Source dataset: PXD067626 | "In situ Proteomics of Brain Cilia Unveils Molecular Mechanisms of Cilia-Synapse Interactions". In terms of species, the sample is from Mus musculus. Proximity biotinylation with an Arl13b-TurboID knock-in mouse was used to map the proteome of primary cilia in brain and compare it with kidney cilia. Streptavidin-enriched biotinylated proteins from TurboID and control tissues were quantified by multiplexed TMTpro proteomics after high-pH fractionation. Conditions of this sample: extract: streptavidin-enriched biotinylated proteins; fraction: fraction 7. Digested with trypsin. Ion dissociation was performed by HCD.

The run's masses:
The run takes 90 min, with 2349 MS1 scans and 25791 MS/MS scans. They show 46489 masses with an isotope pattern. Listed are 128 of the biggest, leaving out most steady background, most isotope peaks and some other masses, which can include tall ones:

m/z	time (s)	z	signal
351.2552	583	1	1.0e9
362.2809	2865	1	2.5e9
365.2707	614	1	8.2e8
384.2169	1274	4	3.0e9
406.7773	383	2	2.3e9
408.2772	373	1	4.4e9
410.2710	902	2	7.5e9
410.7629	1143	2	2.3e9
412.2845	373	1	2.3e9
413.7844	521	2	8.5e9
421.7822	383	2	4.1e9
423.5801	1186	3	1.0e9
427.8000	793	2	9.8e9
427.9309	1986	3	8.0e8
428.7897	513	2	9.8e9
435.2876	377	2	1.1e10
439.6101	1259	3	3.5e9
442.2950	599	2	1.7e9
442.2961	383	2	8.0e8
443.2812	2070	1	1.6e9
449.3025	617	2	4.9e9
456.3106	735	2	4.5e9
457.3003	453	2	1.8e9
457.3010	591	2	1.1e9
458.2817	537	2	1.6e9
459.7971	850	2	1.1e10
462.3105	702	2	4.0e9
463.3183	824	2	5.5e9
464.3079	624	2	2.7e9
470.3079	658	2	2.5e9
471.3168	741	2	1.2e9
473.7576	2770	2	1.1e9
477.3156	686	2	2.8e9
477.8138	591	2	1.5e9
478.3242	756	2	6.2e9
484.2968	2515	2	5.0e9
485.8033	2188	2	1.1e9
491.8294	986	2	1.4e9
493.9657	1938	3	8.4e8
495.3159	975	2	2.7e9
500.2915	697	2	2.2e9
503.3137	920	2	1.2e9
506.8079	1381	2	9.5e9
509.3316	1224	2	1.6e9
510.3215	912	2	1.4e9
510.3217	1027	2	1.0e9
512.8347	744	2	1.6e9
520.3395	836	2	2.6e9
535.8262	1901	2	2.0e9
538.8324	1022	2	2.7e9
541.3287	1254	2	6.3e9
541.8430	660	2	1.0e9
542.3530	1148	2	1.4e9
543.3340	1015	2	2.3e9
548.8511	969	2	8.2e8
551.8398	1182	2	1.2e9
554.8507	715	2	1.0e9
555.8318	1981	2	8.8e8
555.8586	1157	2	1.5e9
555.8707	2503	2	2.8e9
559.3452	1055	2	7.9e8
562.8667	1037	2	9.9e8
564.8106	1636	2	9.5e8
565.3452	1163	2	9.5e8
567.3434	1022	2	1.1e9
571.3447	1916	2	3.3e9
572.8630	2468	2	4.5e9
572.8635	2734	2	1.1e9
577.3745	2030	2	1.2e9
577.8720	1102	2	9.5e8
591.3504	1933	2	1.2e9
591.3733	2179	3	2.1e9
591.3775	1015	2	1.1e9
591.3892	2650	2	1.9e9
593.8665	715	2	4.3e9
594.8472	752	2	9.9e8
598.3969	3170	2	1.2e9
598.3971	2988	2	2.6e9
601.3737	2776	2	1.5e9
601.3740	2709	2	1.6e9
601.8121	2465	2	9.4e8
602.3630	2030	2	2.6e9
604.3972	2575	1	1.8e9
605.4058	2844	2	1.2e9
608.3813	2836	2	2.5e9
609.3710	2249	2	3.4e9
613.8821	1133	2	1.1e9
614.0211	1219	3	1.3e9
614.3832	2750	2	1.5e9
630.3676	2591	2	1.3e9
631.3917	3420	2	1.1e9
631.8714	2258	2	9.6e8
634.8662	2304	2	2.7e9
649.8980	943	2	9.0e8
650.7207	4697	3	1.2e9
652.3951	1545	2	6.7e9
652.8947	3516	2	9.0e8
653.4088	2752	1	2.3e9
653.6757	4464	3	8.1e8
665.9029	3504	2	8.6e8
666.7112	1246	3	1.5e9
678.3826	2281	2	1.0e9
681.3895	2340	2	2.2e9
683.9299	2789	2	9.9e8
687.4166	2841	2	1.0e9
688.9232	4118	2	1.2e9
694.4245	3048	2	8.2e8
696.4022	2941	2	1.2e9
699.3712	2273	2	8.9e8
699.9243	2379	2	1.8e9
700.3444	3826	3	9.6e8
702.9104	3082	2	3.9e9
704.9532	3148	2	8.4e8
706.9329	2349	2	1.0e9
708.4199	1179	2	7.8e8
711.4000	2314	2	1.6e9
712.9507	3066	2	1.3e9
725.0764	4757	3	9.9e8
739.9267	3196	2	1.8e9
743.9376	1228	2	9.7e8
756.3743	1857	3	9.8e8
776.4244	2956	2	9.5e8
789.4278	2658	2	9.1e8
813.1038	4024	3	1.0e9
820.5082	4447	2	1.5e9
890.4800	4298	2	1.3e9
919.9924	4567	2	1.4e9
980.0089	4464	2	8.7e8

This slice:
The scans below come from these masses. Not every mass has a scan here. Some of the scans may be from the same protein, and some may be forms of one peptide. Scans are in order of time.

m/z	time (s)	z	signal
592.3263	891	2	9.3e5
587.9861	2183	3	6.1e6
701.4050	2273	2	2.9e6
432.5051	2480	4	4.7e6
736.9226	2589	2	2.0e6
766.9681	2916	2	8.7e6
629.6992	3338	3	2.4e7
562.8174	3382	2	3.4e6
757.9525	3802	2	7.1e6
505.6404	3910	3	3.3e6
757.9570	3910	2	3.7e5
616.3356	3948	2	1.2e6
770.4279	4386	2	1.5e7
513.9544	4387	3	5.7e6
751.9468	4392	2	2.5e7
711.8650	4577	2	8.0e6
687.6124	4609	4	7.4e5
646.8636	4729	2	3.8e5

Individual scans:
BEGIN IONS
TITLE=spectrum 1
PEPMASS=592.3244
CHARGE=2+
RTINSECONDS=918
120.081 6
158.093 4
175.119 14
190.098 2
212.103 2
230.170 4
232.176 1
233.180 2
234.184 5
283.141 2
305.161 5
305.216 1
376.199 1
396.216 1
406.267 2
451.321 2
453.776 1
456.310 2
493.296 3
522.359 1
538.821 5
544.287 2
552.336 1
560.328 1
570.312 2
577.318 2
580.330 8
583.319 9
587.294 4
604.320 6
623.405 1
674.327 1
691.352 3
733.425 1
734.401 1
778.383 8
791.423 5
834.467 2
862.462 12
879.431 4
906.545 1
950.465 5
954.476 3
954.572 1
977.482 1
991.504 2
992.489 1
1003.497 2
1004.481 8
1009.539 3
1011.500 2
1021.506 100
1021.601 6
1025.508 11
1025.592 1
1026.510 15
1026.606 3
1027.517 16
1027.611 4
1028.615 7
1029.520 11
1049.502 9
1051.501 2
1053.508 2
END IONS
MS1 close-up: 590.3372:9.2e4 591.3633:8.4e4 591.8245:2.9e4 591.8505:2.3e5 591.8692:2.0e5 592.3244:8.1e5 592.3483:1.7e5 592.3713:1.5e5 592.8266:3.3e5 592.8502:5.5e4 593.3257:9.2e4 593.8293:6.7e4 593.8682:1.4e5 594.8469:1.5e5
Peptide candidates:
#1 (tmtpro)-TSSPGGAFR (99%)
Assignments: 120.081 (Imm-F), 158.093 (y_1-NH3), 175.119 (y_1), 212.103 (PGG internal), 283.141 (PGGA internal), 305.161 (y_2-NH3), 305.216 (whole tag), 376.199 (y_3-NH3), 406.267 (b_1), 493.296 (b_2), 552.336 (a_3), 580.330 (b_3), 583.319 (precursor-H2O++), 587.294 (y_6-NH3), 604.320 (y_6), 674.327 (y_7-NH3), 691.352 (y_7), 734.401 (b_5), 778.383 (y_8), 791.423 (b_6), 834.467 (a_7), 862.462 (b_7), 1009.539 (b_8)

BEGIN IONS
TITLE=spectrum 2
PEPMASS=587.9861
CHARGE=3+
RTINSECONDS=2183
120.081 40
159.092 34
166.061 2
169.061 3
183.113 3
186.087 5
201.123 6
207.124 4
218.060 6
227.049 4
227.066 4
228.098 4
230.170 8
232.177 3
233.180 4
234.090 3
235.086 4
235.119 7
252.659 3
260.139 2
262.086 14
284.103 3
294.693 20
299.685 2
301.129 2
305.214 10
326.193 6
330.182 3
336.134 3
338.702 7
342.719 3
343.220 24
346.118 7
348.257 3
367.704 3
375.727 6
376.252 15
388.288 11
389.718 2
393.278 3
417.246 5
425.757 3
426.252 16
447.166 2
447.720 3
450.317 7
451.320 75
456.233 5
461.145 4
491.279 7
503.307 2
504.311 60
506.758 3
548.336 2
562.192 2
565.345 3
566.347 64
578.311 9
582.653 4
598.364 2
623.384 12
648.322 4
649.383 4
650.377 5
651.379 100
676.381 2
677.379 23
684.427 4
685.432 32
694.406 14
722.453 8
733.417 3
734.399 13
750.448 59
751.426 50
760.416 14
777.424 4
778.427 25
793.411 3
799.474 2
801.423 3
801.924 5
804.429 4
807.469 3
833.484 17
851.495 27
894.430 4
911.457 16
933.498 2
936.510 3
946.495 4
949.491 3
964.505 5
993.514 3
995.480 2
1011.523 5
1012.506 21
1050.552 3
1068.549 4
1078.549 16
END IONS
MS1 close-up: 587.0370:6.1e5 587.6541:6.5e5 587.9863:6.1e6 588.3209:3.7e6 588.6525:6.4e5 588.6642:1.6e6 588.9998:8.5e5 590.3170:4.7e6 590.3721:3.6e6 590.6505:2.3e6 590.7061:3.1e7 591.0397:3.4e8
Peptide candidates:
#1 (tmtpro)-AQFVTC(cam)GQDK(tmtpro) (99%)
Assignments: 120.081 (Imm-F), 183.113 (VT-H2O internal), 186.087 (GQ internal), 201.123 (VT internal), 218.060 (C(cam)G internal), 234.090 (TC(cam)-CO internal), 262.086 (TC(cam) internal), 305.214 (whole tag), 338.702 (y_3-H2O++), 346.118 (C(cam)GQ internal), 348.257 (a_1), 367.704 (y_4-NH3++), 376.252 (b_1), 447.166 (TC(cam)GQ internal), 447.720 (y_5-NH3++), 451.320 (y_1), 456.233 (y_5++), 461.145 (C(cam)GQD internal), 504.311 (b_2), 506.758 (y_6++), 548.336 (y_2-H2O), 566.347 (y_2), 623.384 (a_3), 651.379 (b_3), 677.379 (y_3-NH3), 694.406 (y_3), 722.453 (a_4), 733.417 (b_4-NH3), 734.399 (y_4-NH3), 750.448 (b_4), 751.426 (y_4), 833.484 (b_5-H2O), 851.495 (b_5), 894.430 (y_5-NH3), 911.457 (y_5), 993.514 (b_6-H2O), 995.480 (y_6-NH3), 1011.523 (b_6), 1012.506 (y_6), 1068.549 (b_7)

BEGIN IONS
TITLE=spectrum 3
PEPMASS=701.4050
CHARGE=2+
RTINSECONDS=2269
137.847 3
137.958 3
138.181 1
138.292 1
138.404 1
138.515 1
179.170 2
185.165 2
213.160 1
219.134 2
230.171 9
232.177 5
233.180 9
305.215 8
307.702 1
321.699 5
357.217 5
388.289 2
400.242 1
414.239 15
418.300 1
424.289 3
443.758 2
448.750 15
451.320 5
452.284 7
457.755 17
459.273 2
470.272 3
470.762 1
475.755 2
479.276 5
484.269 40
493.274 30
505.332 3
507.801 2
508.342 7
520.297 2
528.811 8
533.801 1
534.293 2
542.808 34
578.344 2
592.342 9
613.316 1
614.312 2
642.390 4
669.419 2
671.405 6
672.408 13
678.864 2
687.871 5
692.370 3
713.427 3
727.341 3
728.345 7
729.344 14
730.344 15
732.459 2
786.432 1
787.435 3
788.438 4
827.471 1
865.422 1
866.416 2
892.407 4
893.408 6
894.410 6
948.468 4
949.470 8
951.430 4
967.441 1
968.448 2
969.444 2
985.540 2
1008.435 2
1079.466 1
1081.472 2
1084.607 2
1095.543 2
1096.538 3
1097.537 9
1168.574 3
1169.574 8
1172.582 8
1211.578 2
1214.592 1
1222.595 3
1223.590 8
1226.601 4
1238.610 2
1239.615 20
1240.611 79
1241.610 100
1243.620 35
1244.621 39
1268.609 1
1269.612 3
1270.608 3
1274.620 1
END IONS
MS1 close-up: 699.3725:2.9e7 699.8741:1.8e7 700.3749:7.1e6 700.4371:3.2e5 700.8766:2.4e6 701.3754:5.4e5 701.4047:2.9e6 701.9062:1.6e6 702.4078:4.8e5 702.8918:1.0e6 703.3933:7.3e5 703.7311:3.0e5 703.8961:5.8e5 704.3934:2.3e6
Peptide candidates:
#1 (tmtpro)-LSHANSAVVLS (99%)
Assignments: 219.134 (y_2), 305.215 (whole tag), 414.239 (b_5++), 418.300 (b_1), 448.750 (b_6-H2O++), 457.755 (b_6++), 484.269 (b_7-H2O++), 493.274 (b_7++), 505.332 (b_2), 533.801 (b_8-H2O++), 534.293 (b_8-NH3++), 542.808 (b_8++), 592.342 (b_9++), 642.390 (b_3), 713.427 (b_4), 827.471 (b_5), 985.540 (b_7), 1084.607 (b_8)

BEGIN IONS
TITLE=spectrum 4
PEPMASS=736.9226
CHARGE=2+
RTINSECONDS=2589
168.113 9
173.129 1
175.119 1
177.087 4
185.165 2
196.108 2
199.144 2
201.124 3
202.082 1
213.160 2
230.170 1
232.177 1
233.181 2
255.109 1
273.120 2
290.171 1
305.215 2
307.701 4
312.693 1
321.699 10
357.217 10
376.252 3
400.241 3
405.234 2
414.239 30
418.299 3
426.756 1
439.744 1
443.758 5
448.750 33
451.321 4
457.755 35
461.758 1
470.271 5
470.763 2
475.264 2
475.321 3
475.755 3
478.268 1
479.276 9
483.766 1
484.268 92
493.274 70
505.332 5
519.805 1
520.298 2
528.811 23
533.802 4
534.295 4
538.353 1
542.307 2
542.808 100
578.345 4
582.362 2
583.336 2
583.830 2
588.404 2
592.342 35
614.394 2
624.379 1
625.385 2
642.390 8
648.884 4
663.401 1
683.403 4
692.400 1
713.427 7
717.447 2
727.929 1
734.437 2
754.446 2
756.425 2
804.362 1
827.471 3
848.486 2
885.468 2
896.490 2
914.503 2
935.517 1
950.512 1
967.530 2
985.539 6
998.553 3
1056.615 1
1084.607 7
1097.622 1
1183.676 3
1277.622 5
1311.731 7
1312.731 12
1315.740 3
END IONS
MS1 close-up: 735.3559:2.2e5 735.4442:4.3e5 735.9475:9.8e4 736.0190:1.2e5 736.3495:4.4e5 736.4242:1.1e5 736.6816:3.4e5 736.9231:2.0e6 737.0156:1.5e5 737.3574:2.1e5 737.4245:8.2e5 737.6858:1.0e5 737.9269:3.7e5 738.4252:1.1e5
Compared with scan 3, the neutral mass is about 71.04 Da heavier. Recurring here: scan 3's b_4, b_5, b_6++, b_7, b_7++, b_8, b_8++ and b_9++. Shifted by that mass: scan 3's y_2 to 290.171 (y_3 here).
Peptide candidates:
#1 (tmtpro)-LSHANSAVVLSA (99%)
Assignments: 173.129 (LS-CO internal), 177.087 (y_2), 185.165 (VL-CO internal), 199.144 (VV internal), 201.124 (LS internal), 202.082 (NS internal), 213.160 (VL internal), 255.109 (ANS-H2O internal), 273.120 (ANS internal), 290.171 (y_3), 305.215 (whole tag), 418.299 (b_1), 448.750 (b_6-H2O++), 457.755 (b_6++), 475.755 (y_10-H2O++), 484.268 (b_7-H2O++), 493.274 (b_7++), 505.332 (b_2), 533.802 (b_8-H2O++), 534.295 (b_8-NH3++), 542.808 (b_8++), 583.336 (b_9-H2O++), 583.830 (b_9-NH3++), 592.342 (b_9++), 614.394 (a_3), 624.379 (b_3-H2O), 642.390 (b_3), 648.884 (b_10++), 692.400 (b_11++), 713.427 (b_4), 827.471 (b_5), 896.490 (b_6-H2O), 914.503 (b_6), 950.512 (y_10-H2O), 967.530 (b_7-H2O), 985.539 (b_7), 1056.615 (a_8), 1084.607 (b_8), 1183.676 (b_9)

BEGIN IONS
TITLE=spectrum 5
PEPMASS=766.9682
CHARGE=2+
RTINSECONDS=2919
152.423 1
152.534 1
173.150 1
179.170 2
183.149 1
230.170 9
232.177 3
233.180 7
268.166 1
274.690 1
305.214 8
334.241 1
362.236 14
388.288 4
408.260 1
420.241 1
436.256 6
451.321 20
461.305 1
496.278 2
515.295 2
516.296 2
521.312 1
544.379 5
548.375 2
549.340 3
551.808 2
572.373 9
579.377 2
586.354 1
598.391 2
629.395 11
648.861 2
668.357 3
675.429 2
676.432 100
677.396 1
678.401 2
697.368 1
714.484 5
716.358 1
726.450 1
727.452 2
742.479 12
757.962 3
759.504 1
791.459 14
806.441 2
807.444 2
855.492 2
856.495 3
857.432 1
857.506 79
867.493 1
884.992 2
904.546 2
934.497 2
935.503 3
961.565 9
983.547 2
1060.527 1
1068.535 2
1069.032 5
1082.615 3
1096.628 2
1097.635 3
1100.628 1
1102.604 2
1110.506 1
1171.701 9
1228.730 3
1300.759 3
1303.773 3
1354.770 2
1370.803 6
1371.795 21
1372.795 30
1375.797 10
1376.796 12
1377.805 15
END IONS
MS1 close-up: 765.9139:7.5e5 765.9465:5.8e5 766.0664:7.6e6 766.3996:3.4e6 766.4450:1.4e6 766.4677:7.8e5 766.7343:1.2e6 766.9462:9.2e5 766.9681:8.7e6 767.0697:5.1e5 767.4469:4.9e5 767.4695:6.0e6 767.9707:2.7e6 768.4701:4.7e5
Peptide candidates:
#1 (tmtpro)-GPLGIDPQK(tmtpro) (99%)
Assignments: 268.166 (PLG internal), 305.214 (whole tag), 334.241 (a_1), 362.236 (b_1), 451.321 (y_1), 496.278 (PLGID internal), 544.379 (a_3), 572.373 (b_3), 579.377 (y_2), 586.354 (y_8++), 629.395 (b_4), 676.432 (y_3), 714.484 (a_5), 742.479 (b_5), 757.962 (precursor-H2O++), 791.459 (y_4), 857.506 (b_6), 904.546 (y_5), 961.565 (y_6), 1082.615 (b_8), 1171.701 (y_8)

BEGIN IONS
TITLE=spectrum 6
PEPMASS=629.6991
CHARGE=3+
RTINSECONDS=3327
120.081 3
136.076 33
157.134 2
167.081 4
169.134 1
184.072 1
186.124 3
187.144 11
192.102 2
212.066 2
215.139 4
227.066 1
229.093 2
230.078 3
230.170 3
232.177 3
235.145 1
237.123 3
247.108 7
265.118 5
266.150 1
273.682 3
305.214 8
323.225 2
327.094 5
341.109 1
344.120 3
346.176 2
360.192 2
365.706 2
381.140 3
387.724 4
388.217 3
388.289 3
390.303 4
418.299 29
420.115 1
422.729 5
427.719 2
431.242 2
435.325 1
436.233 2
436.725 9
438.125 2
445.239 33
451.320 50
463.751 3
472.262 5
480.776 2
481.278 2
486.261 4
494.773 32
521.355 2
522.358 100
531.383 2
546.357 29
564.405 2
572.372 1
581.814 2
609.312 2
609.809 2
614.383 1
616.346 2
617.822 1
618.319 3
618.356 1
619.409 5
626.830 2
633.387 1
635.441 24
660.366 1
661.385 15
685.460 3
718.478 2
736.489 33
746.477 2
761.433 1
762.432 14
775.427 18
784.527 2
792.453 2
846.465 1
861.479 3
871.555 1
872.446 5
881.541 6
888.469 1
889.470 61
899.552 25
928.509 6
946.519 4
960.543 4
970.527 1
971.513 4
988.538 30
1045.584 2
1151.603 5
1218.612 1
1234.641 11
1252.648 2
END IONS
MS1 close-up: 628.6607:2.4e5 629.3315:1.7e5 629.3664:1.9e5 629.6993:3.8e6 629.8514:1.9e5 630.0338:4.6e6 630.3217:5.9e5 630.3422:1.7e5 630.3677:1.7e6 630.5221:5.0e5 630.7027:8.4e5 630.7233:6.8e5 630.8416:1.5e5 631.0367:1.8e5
Peptide candidates:
#1 (tmtpro)-LQN(deam)NNVYTIAK(tmtpro) (98%)
Assignments: 136.076 (Imm-Y), 187.144 (TI-CO internal), 215.139 (TI internal), 229.093 (NN internal), 230.078 (N(deam)N internal), 237.123 (YT-CO internal), 247.108 (YT-H2O internal), 265.118 (YT internal), 305.214 (whole tag), 344.120 (N(deam)NN internal), 390.303 (a_1), 418.299 (b_1), 451.320 (y_1), 522.358 (y_2), 546.357 (b_2), 633.387 (a_3), 635.441 (y_3), 661.385 (b_3), 718.478 (y_4-H2O), 736.489 (y_4), 775.427 (b_4), 861.479 (a_5), 872.446 (b_5-NH3), 881.541 (y_5-H2O), 889.470 (b_5), 899.552 (y_5), 960.543 (a_6), 970.527 (b_6-H2O), 971.513 (b_6-NH3), 988.538 (b_6), 1151.603 (b_7), 1234.641 (b_8-H2O), 1252.648 (b_8)

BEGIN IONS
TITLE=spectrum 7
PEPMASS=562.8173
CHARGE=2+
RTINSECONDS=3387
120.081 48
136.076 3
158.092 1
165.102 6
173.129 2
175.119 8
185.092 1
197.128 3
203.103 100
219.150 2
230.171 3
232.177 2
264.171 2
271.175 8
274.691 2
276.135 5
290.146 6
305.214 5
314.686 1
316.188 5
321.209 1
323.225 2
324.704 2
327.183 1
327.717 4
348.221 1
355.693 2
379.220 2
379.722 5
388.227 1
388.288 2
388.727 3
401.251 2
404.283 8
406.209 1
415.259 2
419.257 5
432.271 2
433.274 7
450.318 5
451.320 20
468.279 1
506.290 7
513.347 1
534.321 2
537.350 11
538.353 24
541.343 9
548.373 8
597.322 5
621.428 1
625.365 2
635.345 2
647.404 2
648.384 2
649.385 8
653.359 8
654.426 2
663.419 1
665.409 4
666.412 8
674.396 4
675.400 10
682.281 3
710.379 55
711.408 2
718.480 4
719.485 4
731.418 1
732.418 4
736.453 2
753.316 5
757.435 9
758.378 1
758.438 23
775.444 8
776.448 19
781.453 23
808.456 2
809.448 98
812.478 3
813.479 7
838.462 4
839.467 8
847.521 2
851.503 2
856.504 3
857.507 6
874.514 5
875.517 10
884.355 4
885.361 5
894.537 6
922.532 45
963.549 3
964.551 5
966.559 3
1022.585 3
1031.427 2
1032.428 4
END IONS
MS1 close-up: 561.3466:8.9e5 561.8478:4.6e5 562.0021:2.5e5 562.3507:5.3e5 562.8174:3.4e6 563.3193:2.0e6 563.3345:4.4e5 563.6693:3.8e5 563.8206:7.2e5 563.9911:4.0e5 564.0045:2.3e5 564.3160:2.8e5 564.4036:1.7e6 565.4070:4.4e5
Peptide candidates:
#1 (tmtpro)-NSFGVIPS (98%)
Assignments: 120.081 (Imm-F), 185.092 (y_2-H2O), 203.103 (y_2), 305.214 (whole tag), 316.188 (y_3), 415.259 (y_4), 419.257 (b_1), 506.290 (b_2), 625.365 (a_3), 635.345 (b_3-H2O), 653.359 (b_3), 710.379 (b_4), 781.453 (a_5), 809.448 (b_5), 894.537 (a_6), 922.532 (b_6)

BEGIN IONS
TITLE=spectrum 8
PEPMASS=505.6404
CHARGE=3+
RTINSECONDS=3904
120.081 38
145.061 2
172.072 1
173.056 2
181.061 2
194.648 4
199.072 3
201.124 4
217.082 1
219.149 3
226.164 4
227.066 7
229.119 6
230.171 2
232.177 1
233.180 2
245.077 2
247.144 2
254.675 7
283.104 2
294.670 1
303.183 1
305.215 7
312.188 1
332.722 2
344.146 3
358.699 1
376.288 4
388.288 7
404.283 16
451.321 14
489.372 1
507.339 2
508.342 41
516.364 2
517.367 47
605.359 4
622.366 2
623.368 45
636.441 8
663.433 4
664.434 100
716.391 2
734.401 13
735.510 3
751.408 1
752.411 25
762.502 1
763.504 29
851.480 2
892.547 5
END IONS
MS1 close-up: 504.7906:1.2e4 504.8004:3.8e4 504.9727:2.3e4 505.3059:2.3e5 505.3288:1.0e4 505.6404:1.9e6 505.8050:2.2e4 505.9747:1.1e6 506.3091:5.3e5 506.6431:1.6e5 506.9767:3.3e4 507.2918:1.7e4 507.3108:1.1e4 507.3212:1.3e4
Peptide candidates:
#1 (tmtpro)-VLFVEDGK(tmtpro) (99%)
Assignments: 120.081 (Imm-F), 145.061 (DG-CO internal), 173.056 (DG internal), 201.124 (VE-CO internal), 217.082 (ED-CO internal), 219.149 (FV-CO internal), 226.164 (y_1++), 227.066 (ED-H2O internal), 229.119 (VE internal), 245.077 (ED internal), 247.144 (FV internal), 254.675 (y_2++), 303.183 (y_3-H2O++), 305.215 (whole tag), 312.188 (y_3++), 344.146 (VED internal), 376.288 (a_1), 404.283 (b_1), 451.321 (y_1), 489.372 (a_2), 508.342 (y_2), 517.367 (b_2), 605.359 (y_3-H2O), 623.368 (y_3), 636.441 (a_3), 664.434 (b_3), 734.401 (y_4-H2O), 735.510 (a_4), 752.411 (y_4), 763.504 (b_4), 851.480 (y_5), 892.547 (b_5)

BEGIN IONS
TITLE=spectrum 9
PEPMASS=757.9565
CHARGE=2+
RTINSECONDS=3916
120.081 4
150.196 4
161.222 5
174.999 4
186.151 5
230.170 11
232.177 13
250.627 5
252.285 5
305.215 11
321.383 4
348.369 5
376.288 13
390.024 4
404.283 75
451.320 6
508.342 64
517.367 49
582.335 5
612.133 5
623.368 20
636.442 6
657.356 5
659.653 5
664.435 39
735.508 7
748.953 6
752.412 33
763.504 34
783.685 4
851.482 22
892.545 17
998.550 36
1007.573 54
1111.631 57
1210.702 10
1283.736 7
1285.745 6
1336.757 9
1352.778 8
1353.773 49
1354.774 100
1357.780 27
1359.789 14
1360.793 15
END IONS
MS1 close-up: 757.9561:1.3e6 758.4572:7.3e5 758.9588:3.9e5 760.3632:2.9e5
The same neutral mass as scan 8, at another charge and at about the same time. The peaks in common include scan 8's b_3, b_4, b_5, y_1, y_2, y_3, y_4 and y_5.
Peptide candidates:
#1 (tmtpro)-VLFVEDGK(tmtpro) (99%)
Assignments: 120.081 (Imm-F), 305.215 (whole tag), 376.288 (a_1), 404.283 (b_1), 451.320 (y_1), 508.342 (y_2), 517.367 (b_2), 623.368 (y_3), 636.442 (a_3), 664.435 (b_3), 735.508 (a_4), 748.953 (precursor-H2O++), 752.412 (y_4), 763.504 (b_4), 851.482 (y_5), 892.545 (b_5), 998.550 (y_6), 1007.573 (b_6), 1111.631 (y_7)

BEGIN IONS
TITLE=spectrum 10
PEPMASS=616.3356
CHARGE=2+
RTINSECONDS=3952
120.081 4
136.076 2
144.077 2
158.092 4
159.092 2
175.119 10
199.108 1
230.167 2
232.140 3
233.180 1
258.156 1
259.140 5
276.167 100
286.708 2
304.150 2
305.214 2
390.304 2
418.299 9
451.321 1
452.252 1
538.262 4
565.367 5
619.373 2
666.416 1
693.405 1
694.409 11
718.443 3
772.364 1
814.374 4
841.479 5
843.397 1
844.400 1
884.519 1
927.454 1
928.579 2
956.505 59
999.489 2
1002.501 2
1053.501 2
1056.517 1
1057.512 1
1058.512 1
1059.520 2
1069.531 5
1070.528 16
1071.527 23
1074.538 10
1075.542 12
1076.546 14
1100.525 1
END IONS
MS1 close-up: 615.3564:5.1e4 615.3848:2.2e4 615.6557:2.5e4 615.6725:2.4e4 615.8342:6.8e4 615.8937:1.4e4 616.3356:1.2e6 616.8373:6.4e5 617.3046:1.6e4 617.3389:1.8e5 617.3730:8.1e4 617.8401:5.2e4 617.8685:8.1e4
Peptide candidates:
#1 (tmtpro)-LFEFDTR (99%)
Assignments: 120.081 (Imm-F), 158.092 (y_1-NH3), 175.119 (y_1), 258.156 (y_2-H2O), 259.140 (y_2-NH3), 276.167 (y_2), 305.214 (whole tag), 390.304 (a_1), 418.299 (b_1), 538.262 (y_4), 565.367 (b_2), 666.416 (a_3), 694.409 (b_3), 814.374 (y_6), 841.479 (b_4), 956.505 (b_5)

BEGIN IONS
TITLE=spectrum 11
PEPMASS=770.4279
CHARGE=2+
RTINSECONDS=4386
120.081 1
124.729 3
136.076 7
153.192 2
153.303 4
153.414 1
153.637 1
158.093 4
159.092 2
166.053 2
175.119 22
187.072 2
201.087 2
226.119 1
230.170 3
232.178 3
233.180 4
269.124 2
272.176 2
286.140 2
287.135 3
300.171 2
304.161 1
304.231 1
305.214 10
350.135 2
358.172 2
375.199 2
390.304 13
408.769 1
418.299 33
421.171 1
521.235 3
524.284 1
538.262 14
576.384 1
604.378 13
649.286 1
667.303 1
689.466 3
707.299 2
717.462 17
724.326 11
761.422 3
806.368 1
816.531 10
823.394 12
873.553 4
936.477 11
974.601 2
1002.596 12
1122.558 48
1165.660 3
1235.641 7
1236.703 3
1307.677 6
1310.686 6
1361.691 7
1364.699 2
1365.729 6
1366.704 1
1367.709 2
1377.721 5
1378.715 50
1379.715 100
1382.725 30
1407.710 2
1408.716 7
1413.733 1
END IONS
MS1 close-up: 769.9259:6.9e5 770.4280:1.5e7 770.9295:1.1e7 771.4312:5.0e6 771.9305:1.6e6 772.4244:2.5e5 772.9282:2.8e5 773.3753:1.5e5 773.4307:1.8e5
Peptide candidates:
#1 (tmtpro)-IWIVGEYAER (99%)
Assignments: 136.076 (Imm-Y), 158.093 (y_1-NH3), 159.092 (Imm-W), 175.119 (y_1), 187.072 (GE internal), 201.087 (AE internal), 272.176 (WI-CO internal), 286.140 (VGE internal), 287.135 (y_2-NH3), 300.171 (WI internal), 304.161 (y_2), 305.214 (whole tag), 350.135 (GEY internal), 358.172 (y_3-NH3), 375.199 (y_3), 390.304 (a_1), 418.299 (b_1), 421.171 (GEYA internal), 521.235 (y_4-NH3), 538.262 (y_4), 576.384 (a_2), 604.378 (b_2), 667.303 (y_5), 689.466 (a_3), 707.299 (y_6-NH3), 717.462 (b_3), 724.326 (y_6), 761.422 (precursor-H2O++), 806.368 (y_7-NH3), 816.531 (b_4), 823.394 (y_7), 873.553 (b_5), 936.477 (y_8), 974.601 (a_6), 1002.596 (b_6), 1122.558 (y_9), 1165.660 (b_7), 1236.703 (b_8), 1365.729 (b_9)

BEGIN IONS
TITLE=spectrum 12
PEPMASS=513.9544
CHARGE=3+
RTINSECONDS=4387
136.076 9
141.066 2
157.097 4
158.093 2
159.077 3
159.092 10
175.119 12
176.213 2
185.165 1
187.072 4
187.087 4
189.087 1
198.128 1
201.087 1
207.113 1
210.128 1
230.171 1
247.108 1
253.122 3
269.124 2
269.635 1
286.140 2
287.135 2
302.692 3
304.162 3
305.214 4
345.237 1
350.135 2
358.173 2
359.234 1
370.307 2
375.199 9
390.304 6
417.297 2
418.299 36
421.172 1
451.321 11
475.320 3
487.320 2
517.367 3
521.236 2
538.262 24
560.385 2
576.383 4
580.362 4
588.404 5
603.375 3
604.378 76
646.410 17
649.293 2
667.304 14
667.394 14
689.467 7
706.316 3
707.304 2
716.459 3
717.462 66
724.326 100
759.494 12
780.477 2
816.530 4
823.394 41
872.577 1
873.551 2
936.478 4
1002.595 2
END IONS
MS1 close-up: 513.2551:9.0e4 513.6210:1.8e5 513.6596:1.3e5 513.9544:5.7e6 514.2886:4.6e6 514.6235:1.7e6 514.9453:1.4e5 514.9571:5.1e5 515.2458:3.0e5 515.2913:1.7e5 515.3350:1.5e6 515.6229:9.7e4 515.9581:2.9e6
The same neutral mass as scan 11, in a different charge state and at about the same time. The peaks in common include that scan's y_1, y_2, y_3, y_4, y_5, y_6, y_7 and y_8.
Peptide candidates:
#1 (tmtpro)-IWIVGEYAER (99%)
Assignments: 136.076 (Imm-Y), 157.097 (VG internal), 158.093 (y_1-NH3), 159.077 (GE-CO internal), 159.092 (Imm-W), 175.119 (y_1), 187.072 (GE internal), 201.087 (AE internal), 269.635 (y_4++), 286.140 (VGE internal), 287.135 (y_2-NH3), 304.162 (y_2), 305.214 (whole tag), 350.135 (GEY internal), 358.173 (y_3-NH3), 375.199 (y_3), 390.304 (a_1), 418.299 (b_1), 421.172 (GEYA internal), 521.236 (y_4-NH3), 538.262 (y_4), 576.383 (a_2), 604.378 (b_2), 649.293 (y_5-H2O), 667.304 (y_5), 689.467 (a_3), 706.316 (y_6-H2O), 707.304 (y_6-NH3), 717.462 (b_3), 724.326 (y_6), 816.530 (b_4), 823.394 (y_7), 873.551 (b_5), 936.478 (y_8), 1002.595 (b_6)

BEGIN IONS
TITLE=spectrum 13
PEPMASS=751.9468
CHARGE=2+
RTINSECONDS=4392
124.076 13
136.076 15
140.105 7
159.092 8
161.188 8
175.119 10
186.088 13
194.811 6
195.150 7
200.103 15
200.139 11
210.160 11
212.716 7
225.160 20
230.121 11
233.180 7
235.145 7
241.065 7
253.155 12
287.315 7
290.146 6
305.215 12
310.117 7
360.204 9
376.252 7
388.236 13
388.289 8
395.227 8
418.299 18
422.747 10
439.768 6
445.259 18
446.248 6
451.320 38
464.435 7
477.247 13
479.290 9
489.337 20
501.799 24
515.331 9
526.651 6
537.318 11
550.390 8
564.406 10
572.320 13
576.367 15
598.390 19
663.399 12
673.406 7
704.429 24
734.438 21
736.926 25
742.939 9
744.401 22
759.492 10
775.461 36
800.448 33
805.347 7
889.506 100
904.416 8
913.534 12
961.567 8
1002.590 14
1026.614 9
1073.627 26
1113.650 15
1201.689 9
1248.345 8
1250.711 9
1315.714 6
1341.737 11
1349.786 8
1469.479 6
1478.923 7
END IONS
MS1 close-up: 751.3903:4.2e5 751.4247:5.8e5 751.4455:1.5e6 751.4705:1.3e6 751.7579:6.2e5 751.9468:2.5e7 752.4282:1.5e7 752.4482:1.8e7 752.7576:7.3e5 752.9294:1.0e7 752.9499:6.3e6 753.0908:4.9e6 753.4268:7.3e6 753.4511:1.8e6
Peptide candidates:
#1 (tmtpro)-LASQANIAQVLA (99%)
Assignments: 305.215 (whole tag), 418.299 (b_1), 489.337 (b_2), 576.367 (b_3), 704.429 (b_4), 742.939 (precursor-H2O++), 775.461 (b_5), 889.506 (b_6), 1002.590 (b_7), 1073.627 (b_8), 1201.689 (b_9)

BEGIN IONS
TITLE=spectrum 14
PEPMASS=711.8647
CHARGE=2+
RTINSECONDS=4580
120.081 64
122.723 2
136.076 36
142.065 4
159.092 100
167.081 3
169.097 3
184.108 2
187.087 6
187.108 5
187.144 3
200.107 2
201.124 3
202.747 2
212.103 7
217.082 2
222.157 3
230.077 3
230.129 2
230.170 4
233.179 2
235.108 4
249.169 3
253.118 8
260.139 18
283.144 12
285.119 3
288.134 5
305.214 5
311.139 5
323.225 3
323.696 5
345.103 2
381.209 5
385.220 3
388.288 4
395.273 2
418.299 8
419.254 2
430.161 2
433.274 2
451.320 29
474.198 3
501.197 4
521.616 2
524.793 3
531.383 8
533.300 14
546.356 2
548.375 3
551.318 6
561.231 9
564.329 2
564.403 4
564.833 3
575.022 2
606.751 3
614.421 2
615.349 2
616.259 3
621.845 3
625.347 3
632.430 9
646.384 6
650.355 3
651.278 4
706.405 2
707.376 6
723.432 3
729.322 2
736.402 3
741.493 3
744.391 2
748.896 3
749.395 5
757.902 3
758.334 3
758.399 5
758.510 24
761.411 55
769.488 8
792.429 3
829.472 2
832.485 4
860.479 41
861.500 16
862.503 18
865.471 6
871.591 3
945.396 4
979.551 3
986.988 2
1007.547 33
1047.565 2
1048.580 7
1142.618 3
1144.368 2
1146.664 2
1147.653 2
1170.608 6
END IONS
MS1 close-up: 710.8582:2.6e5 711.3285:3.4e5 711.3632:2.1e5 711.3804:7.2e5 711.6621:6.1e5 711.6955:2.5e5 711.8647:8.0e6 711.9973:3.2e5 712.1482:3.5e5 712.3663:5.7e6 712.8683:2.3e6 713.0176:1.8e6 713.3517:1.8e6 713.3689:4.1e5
Peptide candidates:
#1 (tmtpro)-NNIDVFYFS (99%)
Assignments: 120.081 (Imm-F), 136.076 (Imm-Y), 235.108 (y_2-H2O), 253.118 (y_2), 305.214 (whole tag), 419.254 (b_1), 533.300 (b_2), 646.384 (b_3), 744.391 (b_4-NH3), 761.411 (b_4), 832.485 (a_5), 860.479 (b_5), 979.551 (a_6), 1007.547 (b_6), 1142.618 (a_7), 1170.608 (b_7)

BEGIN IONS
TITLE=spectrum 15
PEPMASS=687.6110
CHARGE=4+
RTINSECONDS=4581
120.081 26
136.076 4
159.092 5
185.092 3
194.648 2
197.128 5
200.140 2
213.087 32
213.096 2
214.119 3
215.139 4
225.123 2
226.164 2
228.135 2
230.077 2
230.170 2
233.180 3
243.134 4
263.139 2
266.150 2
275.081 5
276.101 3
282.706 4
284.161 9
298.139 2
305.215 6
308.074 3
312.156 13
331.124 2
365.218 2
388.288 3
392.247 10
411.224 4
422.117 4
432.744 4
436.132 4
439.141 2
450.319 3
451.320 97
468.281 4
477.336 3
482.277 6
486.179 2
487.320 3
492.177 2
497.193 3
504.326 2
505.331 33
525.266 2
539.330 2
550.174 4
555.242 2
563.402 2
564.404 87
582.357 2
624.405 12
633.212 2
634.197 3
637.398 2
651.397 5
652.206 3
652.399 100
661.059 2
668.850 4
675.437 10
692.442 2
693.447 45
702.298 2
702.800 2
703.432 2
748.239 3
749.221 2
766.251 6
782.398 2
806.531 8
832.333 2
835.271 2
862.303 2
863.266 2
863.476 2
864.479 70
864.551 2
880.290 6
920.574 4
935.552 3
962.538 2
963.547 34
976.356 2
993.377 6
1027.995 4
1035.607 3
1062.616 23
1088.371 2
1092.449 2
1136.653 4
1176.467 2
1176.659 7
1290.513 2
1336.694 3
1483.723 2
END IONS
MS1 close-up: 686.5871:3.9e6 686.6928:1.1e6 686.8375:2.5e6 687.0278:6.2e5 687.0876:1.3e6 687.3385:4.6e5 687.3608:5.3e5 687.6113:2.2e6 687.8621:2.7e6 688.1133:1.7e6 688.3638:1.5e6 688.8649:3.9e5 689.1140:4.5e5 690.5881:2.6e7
Peptide candidates:
#1 (tmtpro)-SLFPDVVNC(cam)M(ox)QTDNLELK(tmtpro) (99%)
Assignments: 120.081 (Imm-F), 185.092 (PD-CO internal), 200.140 (NL-CO internal), 213.087 (PD internal), 214.119 (VN internal), 215.139 (LE-CO internal), 225.123 (LE-H2O internal), 226.164 (y_1++), 228.135 (NL internal), 230.077 (DN internal), 243.134 (LE internal), 275.081 (NC(cam) internal), 276.101 (M(ox)Q internal), 282.706 (y_2++), 305.215 (whole tag), 308.074 (C(cam)M(ox) internal), 312.156 (PDV internal), 331.124 (TDN internal), 392.247 (b_1), 411.224 (PDVV internal), 422.117 (NC(cam)M(ox) internal), 436.132 (C(cam)M(ox)Q internal), 451.320 (y_1), 477.336 (a_2), 487.320 (b_2-H2O), 492.177 (M(ox)QTD internal), 505.331 (b_2), 525.266 (PDVVN internal), 550.174 (NC(cam)M(ox)Q internal), 564.404 (y_2), 624.405 (a_3), 652.399 (b_3), 675.437 (y_3-H2O), 693.447 (y_3), 806.531 (y_4), 864.479 (b_5), 920.574 (y_5), 935.552 (a_6), 963.547 (b_6), 1035.607 (y_6), 1062.616 (b_7), 1136.653 (y_7), 1176.659 (b_8), 1336.694 (b_9), 1483.723 (b_10)

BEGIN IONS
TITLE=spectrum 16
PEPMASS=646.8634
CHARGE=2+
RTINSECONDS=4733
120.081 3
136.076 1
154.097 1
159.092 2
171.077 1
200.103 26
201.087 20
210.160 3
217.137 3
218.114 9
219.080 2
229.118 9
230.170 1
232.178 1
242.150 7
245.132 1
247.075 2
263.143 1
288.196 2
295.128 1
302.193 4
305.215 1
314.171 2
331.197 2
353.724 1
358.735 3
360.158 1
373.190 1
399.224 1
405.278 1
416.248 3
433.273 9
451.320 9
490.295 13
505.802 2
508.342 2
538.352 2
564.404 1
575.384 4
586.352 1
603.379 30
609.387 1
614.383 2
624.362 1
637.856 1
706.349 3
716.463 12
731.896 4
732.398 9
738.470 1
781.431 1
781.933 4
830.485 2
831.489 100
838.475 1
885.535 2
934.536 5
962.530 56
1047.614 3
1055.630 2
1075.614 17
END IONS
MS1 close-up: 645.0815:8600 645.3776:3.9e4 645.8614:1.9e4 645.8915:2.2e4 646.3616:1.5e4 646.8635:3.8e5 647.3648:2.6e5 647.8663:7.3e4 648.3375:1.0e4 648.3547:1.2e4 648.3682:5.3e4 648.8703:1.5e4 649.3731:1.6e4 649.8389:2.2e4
Peptide candidates: not identified

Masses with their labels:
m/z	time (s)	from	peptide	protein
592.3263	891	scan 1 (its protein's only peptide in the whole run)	(tmtpro)-TSSPGGAFR	Kcnn2 (rests on one peptide)
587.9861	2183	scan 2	(tmtpro)-AQFVTC(cam)GQDK(tmtpro)	Eml2
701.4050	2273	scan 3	(tmtpro)-LSHANSAVVLS	Ap2b1 (or a close relative)
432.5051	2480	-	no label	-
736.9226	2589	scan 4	(tmtpro)-LSHANSAVVLSA	Ap2b1 (or a close relative)
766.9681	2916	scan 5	(tmtpro)-GPLGIDPQK(tmtpro)	Cdc42bpa
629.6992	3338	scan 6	(tmtpro)-LQN(deam)NNVYTIAK(tmtpro)	Ap2b1
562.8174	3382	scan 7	(tmtpro)-NSFGVIPS	Ap2b1
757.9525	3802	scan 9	(tmtpro)-VLFVEDGK(tmtpro)	Ap2b1 (or a close relative)
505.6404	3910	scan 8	(tmtpro)-VLFVEDGK(tmtpro)	Ap2b1 (or a close relative)
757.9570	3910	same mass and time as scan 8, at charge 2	(tmtpro)-VLFVEDGK(tmtpro)	Ap2b1 (or a close relative)
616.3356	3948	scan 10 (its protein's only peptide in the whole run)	(tmtpro)-LFEFDTR	Wdr45 (rests on one peptide)
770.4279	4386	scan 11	(tmtpro)-IWIVGEYAER	Ap2b1 (or a close relative)
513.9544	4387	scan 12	(tmtpro)-IWIVGEYAER	Ap2b1 (or a close relative)
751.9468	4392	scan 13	(tmtpro)-LASQANIAQVLA	Ap2b1 (or a close relative)
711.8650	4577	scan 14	(tmtpro)-NNIDVFYFS	Ap2b1 (or a close relative)
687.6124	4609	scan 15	(tmtpro)-SLFPDVVNC(cam)M(ox)QTDNLELK(tmtpro)	Ap2b1
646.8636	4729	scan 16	no label	-

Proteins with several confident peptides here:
- Scans 3, 4, 6, 7, 8, 9, 11, 12, 13, 14 and 15: 9 peptides of AP-2 complex subunit beta (Ap2b1, Q9DBG3). These scans cover residues 49-66, 248-259, 345-356, 449-458, 760-767, 809-817, 824-831 and 868-878 of its 937 residues. 6 of the peptides could also come from a close relative.